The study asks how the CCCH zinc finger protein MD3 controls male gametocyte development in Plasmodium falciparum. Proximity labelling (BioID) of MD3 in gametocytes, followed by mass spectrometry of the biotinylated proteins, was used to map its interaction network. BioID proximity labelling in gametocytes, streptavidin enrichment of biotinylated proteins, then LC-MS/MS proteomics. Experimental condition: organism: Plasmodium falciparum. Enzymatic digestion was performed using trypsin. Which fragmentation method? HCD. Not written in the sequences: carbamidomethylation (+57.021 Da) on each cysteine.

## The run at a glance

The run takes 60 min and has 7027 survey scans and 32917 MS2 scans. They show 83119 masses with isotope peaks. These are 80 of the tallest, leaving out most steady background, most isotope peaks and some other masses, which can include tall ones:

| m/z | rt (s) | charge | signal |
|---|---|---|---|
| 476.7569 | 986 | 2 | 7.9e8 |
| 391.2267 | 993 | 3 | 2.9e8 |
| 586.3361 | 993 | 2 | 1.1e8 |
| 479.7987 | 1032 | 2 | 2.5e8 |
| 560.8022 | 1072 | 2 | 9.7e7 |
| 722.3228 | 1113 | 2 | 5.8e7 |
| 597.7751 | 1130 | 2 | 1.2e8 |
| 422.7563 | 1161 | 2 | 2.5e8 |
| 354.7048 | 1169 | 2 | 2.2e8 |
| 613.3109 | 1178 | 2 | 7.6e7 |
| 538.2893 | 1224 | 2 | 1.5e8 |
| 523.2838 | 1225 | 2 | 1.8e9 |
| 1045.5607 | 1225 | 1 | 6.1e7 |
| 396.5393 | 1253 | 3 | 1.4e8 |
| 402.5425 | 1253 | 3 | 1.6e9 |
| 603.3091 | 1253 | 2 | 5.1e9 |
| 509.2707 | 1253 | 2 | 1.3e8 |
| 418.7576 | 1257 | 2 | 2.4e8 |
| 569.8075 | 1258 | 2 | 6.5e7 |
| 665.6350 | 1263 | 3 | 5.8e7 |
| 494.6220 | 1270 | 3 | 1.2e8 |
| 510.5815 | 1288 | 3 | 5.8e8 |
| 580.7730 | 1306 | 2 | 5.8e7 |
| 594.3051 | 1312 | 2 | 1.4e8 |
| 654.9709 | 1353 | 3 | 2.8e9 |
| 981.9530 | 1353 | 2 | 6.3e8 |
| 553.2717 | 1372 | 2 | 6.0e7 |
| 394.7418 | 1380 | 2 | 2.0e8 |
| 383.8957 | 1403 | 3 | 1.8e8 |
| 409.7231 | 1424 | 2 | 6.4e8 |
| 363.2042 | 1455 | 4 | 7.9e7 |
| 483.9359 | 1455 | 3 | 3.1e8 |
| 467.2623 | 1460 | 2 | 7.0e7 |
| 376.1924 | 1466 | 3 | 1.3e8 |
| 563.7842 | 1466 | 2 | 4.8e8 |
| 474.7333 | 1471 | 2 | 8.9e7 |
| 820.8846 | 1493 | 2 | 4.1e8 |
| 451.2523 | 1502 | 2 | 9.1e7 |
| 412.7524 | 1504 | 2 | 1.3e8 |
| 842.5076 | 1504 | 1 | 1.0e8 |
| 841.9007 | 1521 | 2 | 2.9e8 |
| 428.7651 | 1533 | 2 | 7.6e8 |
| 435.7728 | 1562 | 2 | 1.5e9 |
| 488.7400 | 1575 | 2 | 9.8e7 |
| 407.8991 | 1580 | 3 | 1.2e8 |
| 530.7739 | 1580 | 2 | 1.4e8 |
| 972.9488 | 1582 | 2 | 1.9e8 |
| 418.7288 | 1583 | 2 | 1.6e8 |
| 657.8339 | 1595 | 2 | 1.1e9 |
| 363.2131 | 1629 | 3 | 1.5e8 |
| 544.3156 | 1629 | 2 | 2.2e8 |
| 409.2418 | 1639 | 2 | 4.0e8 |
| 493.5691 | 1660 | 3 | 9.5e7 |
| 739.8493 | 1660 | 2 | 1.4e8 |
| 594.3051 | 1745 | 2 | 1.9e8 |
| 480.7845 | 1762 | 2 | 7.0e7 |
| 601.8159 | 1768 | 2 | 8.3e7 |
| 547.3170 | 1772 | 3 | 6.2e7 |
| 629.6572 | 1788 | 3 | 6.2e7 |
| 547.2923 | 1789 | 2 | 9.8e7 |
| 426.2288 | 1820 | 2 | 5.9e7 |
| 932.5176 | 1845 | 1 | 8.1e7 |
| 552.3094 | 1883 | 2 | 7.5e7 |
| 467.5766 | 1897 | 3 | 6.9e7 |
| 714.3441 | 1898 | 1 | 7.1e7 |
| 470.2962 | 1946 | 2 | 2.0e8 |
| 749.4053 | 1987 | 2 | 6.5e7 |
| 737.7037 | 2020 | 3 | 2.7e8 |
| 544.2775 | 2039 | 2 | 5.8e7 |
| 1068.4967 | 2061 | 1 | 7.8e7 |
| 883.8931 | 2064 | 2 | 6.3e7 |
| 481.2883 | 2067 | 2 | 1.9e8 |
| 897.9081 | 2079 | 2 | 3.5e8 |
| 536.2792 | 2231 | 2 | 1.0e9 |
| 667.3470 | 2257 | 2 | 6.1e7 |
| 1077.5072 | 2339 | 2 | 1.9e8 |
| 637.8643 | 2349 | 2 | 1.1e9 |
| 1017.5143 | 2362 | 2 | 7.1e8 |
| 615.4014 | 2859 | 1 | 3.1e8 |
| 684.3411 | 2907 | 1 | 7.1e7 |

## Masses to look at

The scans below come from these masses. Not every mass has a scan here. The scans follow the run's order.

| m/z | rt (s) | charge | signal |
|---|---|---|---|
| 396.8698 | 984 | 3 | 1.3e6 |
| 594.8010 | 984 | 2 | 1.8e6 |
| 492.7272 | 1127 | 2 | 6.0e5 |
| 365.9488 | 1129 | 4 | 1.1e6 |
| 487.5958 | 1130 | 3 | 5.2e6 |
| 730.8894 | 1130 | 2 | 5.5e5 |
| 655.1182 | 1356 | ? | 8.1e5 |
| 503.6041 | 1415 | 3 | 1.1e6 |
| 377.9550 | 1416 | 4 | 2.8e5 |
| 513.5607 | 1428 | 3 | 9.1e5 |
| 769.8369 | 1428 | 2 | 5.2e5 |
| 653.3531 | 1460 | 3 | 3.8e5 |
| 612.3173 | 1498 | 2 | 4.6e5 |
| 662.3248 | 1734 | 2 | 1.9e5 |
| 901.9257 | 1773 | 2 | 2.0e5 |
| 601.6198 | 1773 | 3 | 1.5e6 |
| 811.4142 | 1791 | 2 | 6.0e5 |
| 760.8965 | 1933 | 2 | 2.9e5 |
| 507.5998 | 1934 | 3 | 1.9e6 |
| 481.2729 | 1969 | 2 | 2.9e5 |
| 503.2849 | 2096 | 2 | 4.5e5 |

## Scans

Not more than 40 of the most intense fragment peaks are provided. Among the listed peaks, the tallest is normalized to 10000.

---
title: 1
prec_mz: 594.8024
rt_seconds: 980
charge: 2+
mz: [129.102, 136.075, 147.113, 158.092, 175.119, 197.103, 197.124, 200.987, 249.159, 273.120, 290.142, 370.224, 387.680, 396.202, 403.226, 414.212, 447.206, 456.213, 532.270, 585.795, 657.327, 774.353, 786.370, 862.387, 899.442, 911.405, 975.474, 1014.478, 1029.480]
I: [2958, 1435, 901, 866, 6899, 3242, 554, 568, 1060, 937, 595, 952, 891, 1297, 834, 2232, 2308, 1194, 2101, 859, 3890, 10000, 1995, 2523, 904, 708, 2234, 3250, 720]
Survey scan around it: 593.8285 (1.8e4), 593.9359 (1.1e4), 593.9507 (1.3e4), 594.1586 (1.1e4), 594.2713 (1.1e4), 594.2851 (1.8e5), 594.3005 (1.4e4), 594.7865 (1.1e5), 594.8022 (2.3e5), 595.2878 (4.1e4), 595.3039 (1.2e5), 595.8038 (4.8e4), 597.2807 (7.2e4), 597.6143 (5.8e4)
Assignments: 158.09 [y(1)-NH3], 175.12 [y(1)], 197.10 [b(2)-NH3], 273.12 [y(2)-NH3], 290.14 [y(2)], 403.23 [y(3)], 532.27 [y(4)], 585.80 [prec-H2O++], 657.33 [b(6)], 786.37 [b(7)], 862.39 [y(7)], 899.44 [b(8)], 975.47 [y(8)], 1014.48 [b(9)]
Match: GRLSQDEIDR
Posterior probability: 0.99

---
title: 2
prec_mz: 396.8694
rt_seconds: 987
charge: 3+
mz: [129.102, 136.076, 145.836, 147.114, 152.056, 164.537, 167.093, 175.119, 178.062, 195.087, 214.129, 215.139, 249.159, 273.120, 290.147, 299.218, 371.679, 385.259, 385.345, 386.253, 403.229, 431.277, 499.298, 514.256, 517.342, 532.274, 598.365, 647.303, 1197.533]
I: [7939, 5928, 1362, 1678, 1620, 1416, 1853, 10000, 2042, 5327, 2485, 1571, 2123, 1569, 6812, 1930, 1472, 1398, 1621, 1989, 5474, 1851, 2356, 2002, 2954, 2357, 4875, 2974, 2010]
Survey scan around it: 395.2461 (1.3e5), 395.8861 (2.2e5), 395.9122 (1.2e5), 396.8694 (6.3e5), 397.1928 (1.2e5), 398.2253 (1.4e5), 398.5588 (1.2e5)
Same neutral mass as scan 1, in a different charge state and at about the same time. The peaks in common include that scan's y(1), y(2), y(3) and y(4).
Assignments: 175.12 [y(1)], 214.13 [b(2)], 273.12 [y(2)-NH3], 290.15 [y(2)], 299.22 [a(3)], 403.23 [y(3)], 514.26 [y(4)-H2O], 532.27 [y(4)], 647.30 [y(5)]
Match: GRLSQDEIDR
Posterior probability: 0.99

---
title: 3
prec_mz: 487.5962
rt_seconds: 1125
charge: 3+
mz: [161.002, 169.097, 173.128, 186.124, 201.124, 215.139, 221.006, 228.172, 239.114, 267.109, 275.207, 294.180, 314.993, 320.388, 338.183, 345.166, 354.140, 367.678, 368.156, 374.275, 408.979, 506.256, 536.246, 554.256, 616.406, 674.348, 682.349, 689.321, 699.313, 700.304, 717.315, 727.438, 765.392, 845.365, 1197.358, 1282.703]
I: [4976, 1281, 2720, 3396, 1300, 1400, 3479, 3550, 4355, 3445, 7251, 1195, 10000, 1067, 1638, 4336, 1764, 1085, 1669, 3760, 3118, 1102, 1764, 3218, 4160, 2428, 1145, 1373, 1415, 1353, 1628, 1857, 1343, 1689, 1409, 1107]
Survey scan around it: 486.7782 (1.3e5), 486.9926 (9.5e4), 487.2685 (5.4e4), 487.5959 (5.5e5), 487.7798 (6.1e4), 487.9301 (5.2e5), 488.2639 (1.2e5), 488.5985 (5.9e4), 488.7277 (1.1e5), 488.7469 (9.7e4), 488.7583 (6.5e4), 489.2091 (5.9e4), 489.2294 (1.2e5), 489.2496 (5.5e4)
Assignments: 173.13 [a(2)], 201.12 [b(2)], 275.21 [y(2)], 338.18 [b(3)], 354.14 [internal HES], 368.16 [internal THE], 374.28 [y(3)], 536.25 [b(5)-H2O], 554.26 [b(5)], 616.41 [y(5)], 689.32 [a(6)], 699.31 [b(6)-H2O], 717.32 [b(6)], 727.44 [y(6)-NH3], 845.37 [b(7)]
Match: VTHESYQELVKK
Posterior probability: 0.99

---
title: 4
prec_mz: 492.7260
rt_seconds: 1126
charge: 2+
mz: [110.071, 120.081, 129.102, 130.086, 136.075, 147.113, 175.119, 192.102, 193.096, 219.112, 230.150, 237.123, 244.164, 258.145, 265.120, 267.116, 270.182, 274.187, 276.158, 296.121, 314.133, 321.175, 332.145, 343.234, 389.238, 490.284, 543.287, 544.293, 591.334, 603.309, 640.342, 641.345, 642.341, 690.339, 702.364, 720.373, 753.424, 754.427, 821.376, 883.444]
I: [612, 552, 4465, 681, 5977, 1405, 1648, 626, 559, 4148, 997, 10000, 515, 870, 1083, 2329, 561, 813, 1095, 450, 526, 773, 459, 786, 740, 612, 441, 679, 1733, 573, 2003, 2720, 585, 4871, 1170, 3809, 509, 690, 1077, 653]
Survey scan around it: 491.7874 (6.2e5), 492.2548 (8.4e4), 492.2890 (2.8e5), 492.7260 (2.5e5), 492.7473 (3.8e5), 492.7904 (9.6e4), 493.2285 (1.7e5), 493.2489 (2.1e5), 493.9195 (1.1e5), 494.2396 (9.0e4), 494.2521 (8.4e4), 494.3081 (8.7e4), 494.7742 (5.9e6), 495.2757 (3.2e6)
Assignments: 136.08 [imm Y], 175.12 [y(1)], 267.12 [a(2)], 274.19 [y(2)], 603.31 [y(5)], 690.34 [y(6)], 821.38 [y(7)]
Match: YMSAEEVR
Posterior probability: 0.99
Probably mixed in: TYETTLEK, 2+, precursor 492.75. Ions: 147.11 [y(1)], 265.12 [b(2)], 389.24 [y(3)], 490.28 [y(4)], 591.33 [y(5)], 720.37 [y(6)], 883.44 [y(7)]

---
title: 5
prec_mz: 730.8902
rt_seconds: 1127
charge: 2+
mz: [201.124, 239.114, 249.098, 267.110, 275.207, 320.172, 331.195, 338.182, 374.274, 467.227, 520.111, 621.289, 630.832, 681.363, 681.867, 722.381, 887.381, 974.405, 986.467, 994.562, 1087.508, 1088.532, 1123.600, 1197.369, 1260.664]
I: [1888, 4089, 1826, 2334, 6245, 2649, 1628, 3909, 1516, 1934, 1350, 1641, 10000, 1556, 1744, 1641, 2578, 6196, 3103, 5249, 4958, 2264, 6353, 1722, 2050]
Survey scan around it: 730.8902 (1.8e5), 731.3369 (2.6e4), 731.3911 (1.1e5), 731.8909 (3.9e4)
Same neutral mass as scan 3, at another charge and at about the same time. Shared peaks include that scan's b(2), b(3), y(2) and y(3).
Assignments: 201.12 [b(2)], 239.11 [internal TH], 249.10 [internal HE-H2O], 267.11 [internal HE], 275.21 [y(2)], 320.17 [b(3)-H2O], 338.18 [b(3)], 374.27 [y(3)], 467.23 [b(4)], 630.83 [y(10)++], 681.36 [y(11)++], 681.87 [y(11)++ isotope], 722.38 [prec-NH3++], 974.41 [b(8)], 994.56 [y(8)], 1087.51 [b(9)], 1123.60 [y(9)], 1260.66 [y(10)]
Match: VTHESYQELVKK
Posterior probability: 0.99

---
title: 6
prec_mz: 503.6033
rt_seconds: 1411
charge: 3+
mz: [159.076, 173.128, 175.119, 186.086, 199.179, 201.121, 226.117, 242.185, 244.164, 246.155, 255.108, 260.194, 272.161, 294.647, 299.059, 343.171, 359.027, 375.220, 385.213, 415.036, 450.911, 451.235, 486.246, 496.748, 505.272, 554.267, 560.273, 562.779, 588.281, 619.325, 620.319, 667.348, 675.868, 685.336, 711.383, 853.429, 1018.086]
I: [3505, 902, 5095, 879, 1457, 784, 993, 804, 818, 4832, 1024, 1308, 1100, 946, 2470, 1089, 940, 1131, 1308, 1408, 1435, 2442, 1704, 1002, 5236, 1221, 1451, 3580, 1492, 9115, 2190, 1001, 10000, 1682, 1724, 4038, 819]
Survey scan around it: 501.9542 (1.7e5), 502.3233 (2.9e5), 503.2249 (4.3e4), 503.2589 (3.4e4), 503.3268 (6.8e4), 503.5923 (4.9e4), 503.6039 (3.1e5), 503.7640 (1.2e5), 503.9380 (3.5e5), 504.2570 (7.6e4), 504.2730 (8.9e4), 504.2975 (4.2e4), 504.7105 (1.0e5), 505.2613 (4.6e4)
Assignments: 159.08 [b(2)], 175.12 [y(1)], 226.12 [y(3)++], 244.16 [a(3)], 272.16 [b(3)], 294.65 [y(4)++], 343.17 [y(5)++], 450.91 [y(11)+++], 451.24 [y(3)], 496.75 [y(8)-NH3++], 505.27 [y(8)++], 554.27 [y(9)-NH3++], 562.78 [y(9)++], 588.28 [y(4)], 619.33 [y(10)++], 667.35 [y(11)-NH3++], 675.87 [y(11)++], 685.34 [y(5)], 711.38 [y(12)++], 853.43 [y(7)]
Match: SALIDRPAPHFER
Posterior probability: 0.99

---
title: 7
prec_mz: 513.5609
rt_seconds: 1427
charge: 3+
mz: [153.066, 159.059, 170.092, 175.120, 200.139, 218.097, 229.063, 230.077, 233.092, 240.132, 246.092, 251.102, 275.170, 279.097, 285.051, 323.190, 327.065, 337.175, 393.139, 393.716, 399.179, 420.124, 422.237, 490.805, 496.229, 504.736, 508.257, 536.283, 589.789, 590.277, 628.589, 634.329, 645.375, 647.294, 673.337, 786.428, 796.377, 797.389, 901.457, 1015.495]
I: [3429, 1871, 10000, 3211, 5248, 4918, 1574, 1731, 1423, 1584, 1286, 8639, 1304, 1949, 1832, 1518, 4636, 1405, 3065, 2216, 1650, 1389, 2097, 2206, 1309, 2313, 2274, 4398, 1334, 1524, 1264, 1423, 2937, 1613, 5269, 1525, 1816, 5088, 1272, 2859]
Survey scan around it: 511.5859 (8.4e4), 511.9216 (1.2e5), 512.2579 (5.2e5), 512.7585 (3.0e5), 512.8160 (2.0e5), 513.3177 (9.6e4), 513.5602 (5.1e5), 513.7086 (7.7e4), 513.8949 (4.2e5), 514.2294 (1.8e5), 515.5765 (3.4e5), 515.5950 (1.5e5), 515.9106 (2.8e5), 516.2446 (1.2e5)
Assignments: 218.10 [a(2)], 229.06 [b(2)-NH3], 246.09 [b(2)], 275.17 [y(2)], 337.18 [y(5)++], 393.14 [internal DYN], 393.72 [y(6)++], 399.18 [internal HNF], 422.24 [y(3)], 508.26 [y(8)++], 536.28 [y(4)], 589.79 [y(9)++], 647.29 [y(10)++], 673.34 [y(5)], 786.43 [y(6)], 901.46 [y(7)], 1015.50 [y(8)]
Match: NMDYNDIHNFQK
Posterior probability: 0.99

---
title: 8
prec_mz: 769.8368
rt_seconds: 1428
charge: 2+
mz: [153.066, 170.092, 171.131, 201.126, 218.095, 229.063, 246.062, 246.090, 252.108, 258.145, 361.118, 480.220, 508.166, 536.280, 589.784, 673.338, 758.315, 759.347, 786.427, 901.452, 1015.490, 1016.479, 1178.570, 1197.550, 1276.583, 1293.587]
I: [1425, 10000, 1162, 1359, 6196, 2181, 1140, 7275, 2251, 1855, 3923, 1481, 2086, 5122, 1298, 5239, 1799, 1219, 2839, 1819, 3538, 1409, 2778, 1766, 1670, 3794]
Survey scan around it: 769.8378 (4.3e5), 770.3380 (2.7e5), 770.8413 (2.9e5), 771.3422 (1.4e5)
Same neutral mass as scan 7, in a different charge state and at about the same time. The peaks in common include that scan's b(2), y(4), y(5), y(6), y(7), y(8) and y(9)++.
Assignments: 218.10 [a(2)], 229.06 [b(2)-NH3], 246.09 [b(2)], 252.11 [internal HN], 258.15 [y(2)-NH3], 361.12 [b(3)], 480.22 [internal NDIH], 508.17 [internal DYND], 536.28 [y(4)], 589.78 [y(9)++], 673.34 [y(5)], 786.43 [y(6)], 901.45 [y(7)], 1015.49 [y(8)], 1178.57 [y(9)], 1276.58 [y(10)-NH3], 1293.59 [y(10)]
Match: NMDYNDIHNFQK
Posterior probability: 0.99

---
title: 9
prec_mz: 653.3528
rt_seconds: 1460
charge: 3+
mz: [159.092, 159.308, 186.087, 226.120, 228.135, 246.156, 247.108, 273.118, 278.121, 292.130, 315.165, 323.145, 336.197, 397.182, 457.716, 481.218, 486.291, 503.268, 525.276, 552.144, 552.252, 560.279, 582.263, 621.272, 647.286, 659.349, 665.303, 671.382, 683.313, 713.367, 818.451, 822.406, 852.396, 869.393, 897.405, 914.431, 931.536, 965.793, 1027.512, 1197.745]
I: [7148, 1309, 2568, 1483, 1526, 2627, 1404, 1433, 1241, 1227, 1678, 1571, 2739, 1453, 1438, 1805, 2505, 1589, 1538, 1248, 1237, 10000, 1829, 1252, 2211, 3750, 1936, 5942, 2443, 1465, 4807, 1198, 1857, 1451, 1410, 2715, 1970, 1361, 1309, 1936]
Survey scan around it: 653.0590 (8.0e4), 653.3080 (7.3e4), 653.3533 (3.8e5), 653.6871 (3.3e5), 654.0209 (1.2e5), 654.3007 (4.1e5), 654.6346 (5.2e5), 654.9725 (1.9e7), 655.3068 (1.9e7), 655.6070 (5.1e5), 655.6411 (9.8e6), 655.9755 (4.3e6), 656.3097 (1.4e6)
Assignments: 315.17 [b(3)], 336.20 [y(6)++], 397.18 [internal PANN], 457.72 [b(8)++], 525.28 [internal PANNK], 671.38 [y(6)], 818.45 [y(7)], 897.41 [b(8)-NH3], 914.43 [b(8)], 931.54 [y(8)], 1027.51 [b(9)]
Match: NSIKNNENLIFPANNKK
Posterior probability: 0.90

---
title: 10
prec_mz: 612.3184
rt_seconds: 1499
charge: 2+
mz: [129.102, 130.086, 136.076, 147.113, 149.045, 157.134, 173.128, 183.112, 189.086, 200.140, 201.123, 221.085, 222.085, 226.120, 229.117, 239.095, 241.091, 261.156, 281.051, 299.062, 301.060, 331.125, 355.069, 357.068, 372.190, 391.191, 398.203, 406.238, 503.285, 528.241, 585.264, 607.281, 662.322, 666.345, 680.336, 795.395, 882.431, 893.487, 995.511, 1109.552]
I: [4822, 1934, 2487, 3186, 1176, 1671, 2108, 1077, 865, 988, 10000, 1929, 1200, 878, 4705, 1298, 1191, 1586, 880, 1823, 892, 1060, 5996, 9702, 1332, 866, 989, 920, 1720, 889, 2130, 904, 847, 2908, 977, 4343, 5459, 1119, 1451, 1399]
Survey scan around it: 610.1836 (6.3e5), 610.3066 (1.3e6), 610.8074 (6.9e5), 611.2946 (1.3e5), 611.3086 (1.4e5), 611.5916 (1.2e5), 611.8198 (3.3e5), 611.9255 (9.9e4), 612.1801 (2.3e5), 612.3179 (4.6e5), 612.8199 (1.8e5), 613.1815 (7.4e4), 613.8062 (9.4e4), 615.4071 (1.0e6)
Assignments: 129.10 [y(1)-H2O], 130.09 [y(1)-NH3], 147.11 [y(1)], 201.12 [a(2)], 229.12 [b(2)], 398.20 [y(7)++], 528.24 [y(4)], 585.26 [y(5)], 680.34 [y(6)-H2O], 795.40 [y(7)], 882.43 [y(8)], 995.51 [y(9)]
Match: DIISPIGHDEK
Posterior probability: 0.99

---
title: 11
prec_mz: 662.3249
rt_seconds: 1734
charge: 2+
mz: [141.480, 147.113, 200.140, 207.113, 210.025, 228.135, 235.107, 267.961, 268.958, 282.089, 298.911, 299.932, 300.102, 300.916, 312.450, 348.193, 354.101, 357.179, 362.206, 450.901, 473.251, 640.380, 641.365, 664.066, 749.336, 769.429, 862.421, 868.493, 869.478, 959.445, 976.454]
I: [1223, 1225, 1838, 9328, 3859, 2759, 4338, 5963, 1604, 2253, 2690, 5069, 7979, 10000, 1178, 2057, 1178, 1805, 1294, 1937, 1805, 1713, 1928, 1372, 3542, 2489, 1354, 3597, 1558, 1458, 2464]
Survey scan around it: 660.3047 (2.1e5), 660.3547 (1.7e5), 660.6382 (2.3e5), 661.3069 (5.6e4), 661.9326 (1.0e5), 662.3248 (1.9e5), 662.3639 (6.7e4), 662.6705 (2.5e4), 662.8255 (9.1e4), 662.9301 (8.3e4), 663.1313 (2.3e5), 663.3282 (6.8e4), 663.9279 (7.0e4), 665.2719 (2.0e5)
Assignments: 147.11 [y(1)], 207.11 [a(2)], 235.11 [b(2)], 348.19 [b(3)], 357.18 [internal NIE], 362.21 [y(3)], 749.34 [y(6)], 862.42 [y(7)], 959.45 [y(8)-NH3], 976.45 [y(8)]
Match: SFINIEEENTK
Posterior probability: 0.99

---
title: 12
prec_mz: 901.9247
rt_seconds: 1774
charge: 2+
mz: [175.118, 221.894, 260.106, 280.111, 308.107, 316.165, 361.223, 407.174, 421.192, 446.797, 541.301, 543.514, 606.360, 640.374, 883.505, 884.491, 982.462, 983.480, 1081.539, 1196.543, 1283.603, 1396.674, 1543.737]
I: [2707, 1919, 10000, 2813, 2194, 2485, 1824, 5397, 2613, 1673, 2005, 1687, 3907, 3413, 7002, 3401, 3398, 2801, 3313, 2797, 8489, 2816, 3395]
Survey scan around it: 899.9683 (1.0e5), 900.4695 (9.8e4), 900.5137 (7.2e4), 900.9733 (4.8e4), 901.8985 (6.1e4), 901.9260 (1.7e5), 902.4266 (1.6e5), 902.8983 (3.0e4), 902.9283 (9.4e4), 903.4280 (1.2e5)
Assignments: 260.11 [b(2)], 280.11 [internal CF-CO], 308.11 [internal CF], 407.17 [b(3)], 421.19 [internal CFL], 606.36 [y(5)], 982.46 [y(8)], 1081.54 [y(9)], 1196.54 [y(10)], 1283.60 [y(11)], 1396.67 [y(12)], 1543.74 [y(13)]
Match: VCFLSDVCSEPAYKK
Posterior probability: 0.99

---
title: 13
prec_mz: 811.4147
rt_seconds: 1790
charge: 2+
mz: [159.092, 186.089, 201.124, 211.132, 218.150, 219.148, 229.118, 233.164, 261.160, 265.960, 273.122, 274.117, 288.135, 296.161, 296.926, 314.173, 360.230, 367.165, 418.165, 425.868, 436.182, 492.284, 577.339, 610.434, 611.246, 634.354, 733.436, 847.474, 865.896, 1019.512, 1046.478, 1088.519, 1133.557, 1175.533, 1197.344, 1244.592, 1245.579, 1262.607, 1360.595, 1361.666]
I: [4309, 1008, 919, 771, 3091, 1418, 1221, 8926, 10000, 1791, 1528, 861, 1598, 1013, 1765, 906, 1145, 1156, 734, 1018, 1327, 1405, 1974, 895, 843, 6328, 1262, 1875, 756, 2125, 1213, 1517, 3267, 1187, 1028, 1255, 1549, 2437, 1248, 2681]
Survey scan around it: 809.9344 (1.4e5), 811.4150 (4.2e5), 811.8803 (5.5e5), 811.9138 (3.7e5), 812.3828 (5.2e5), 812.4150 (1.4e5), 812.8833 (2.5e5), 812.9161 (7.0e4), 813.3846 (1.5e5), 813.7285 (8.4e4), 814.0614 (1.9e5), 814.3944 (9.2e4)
Assignments: 201.12 [y(2)-NH3], 218.15 [y(2)], 229.12 [internal VE], 233.16 [a(2)], 261.16 [b(2)], 360.23 [b(3)], 577.34 [y(5)], 634.35 [y(6)], 733.44 [y(7)], 847.47 [y(8)], 1019.51 [y(10)], 1133.56 [y(11)], 1244.59 [y(12)-H2O], 1245.58 [y(12)-NH3], 1262.61 [y(12)], 1361.67 [y(13)]
Match: IFVENGDNVGPYVAK
Posterior probability: 0.99

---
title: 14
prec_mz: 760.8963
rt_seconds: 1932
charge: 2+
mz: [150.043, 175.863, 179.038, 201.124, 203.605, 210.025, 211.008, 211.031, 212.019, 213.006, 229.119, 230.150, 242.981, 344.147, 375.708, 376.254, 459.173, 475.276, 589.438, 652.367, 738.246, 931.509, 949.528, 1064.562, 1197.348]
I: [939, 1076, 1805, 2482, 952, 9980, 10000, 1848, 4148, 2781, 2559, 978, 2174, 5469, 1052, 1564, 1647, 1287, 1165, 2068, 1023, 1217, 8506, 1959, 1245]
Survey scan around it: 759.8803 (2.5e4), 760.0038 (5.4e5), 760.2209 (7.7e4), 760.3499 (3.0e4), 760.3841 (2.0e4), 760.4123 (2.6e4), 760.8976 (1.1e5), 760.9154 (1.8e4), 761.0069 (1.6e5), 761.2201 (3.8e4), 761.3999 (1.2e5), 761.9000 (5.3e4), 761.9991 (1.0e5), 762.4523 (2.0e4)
Assignments: 201.12 [a(2)], 229.12 [b(2)], 344.15 [b(3)], 376.25 [y(3)], 459.17 [internal DDLD], 475.28 [y(8)++], 652.37 [y(5)], 931.51 [y(8)-H2O], 949.53 [y(8)], 1064.56 [y(9)]
Match: IDDLDPSIFETKK
Posterior probability: 0.99

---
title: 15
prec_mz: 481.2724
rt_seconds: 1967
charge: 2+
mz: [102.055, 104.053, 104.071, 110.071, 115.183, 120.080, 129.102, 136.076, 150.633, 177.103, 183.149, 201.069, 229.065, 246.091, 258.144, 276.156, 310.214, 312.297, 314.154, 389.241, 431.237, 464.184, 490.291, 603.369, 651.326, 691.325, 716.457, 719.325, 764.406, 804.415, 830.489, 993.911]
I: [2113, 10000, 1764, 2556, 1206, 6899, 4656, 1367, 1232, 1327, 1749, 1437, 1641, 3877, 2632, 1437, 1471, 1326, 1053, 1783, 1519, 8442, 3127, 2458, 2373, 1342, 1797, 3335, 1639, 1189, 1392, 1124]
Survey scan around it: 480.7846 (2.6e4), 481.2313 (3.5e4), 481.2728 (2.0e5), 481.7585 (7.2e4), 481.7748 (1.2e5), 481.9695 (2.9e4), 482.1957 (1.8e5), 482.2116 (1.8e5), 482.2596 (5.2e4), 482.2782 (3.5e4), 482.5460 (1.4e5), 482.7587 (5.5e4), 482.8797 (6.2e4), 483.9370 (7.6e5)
Assignments: 102.06 [imm E], 104.05 [imm M], 129.10 [y(1)-H2O], 229.07 [b(2)-NH3], 246.09 [b(2)], 258.14 [y(2)-H2O], 276.16 [y(2)], 389.24 [y(3)], 490.29 [y(4)], 603.37 [y(5)], 716.46 [y(6)], 830.49 [y(7)]
Match: MNLLTIEK
Posterior probability: 0.99

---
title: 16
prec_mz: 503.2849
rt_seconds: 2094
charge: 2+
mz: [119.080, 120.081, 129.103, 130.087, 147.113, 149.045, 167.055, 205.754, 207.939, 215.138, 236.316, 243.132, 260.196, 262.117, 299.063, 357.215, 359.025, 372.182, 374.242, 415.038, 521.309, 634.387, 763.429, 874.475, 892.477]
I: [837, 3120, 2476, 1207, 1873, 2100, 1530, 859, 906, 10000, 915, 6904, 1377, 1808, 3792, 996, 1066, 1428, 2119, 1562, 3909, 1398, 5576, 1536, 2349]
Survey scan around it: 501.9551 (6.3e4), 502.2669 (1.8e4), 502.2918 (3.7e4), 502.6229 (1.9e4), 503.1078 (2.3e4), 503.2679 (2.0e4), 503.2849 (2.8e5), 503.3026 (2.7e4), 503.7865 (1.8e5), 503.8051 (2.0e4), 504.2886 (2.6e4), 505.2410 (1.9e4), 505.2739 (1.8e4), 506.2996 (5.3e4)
Assignments: 120.08 [imm F], 129.10 [y(1)-H2O], 130.09 [y(1)-NH3], 147.11 [y(1)], 215.14 [a(2)], 243.13 [b(2)], 260.20 [y(2)], 262.12 [internal FN], 357.22 [y(3)-NH3], 372.18 [b(3)], 374.24 [y(3)], 521.31 [y(4)], 634.39 [y(5)], 763.43 [y(6)], 874.48 [y(7)-H2O], 892.48 [y(7)]
Match: LEEIFNLK
Posterior probability: 0.95

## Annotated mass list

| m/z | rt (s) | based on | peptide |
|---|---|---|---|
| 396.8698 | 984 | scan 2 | GRLSQDEIDR |
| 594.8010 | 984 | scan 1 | GRLSQDEIDR |
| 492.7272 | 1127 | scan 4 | YMSAEEVR |
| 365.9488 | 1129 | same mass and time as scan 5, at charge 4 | VTHESYQELVKK |
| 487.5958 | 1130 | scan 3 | VTHESYQELVKK |
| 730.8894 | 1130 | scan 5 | VTHESYQELVKK |
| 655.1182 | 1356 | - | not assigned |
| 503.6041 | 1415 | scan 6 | SALIDRPAPHFER |
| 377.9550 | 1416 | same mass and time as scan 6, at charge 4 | SALIDRPAPHFER |
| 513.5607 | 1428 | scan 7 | NMDYNDIHNFQK |
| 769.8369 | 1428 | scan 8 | NMDYNDIHNFQK |
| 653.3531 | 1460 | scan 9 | NSIKNNENLIFPANNKK |
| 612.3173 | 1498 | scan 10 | DIISPIGHDEK |
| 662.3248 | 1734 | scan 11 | SFINIEEENTK |
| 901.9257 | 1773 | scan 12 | VCFLSDVCSEPAYKK |
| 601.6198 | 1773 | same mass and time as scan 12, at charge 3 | VCFLSDVCSEPAYKK |
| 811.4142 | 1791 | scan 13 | IFVENGDNVGPYVAK |
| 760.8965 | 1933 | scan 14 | IDDLDPSIFETKK |
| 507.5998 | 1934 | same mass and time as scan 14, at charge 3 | IDDLDPSIFETKK |
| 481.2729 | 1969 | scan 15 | MNLLTIEK |
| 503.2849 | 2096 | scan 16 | LEEIFNLK |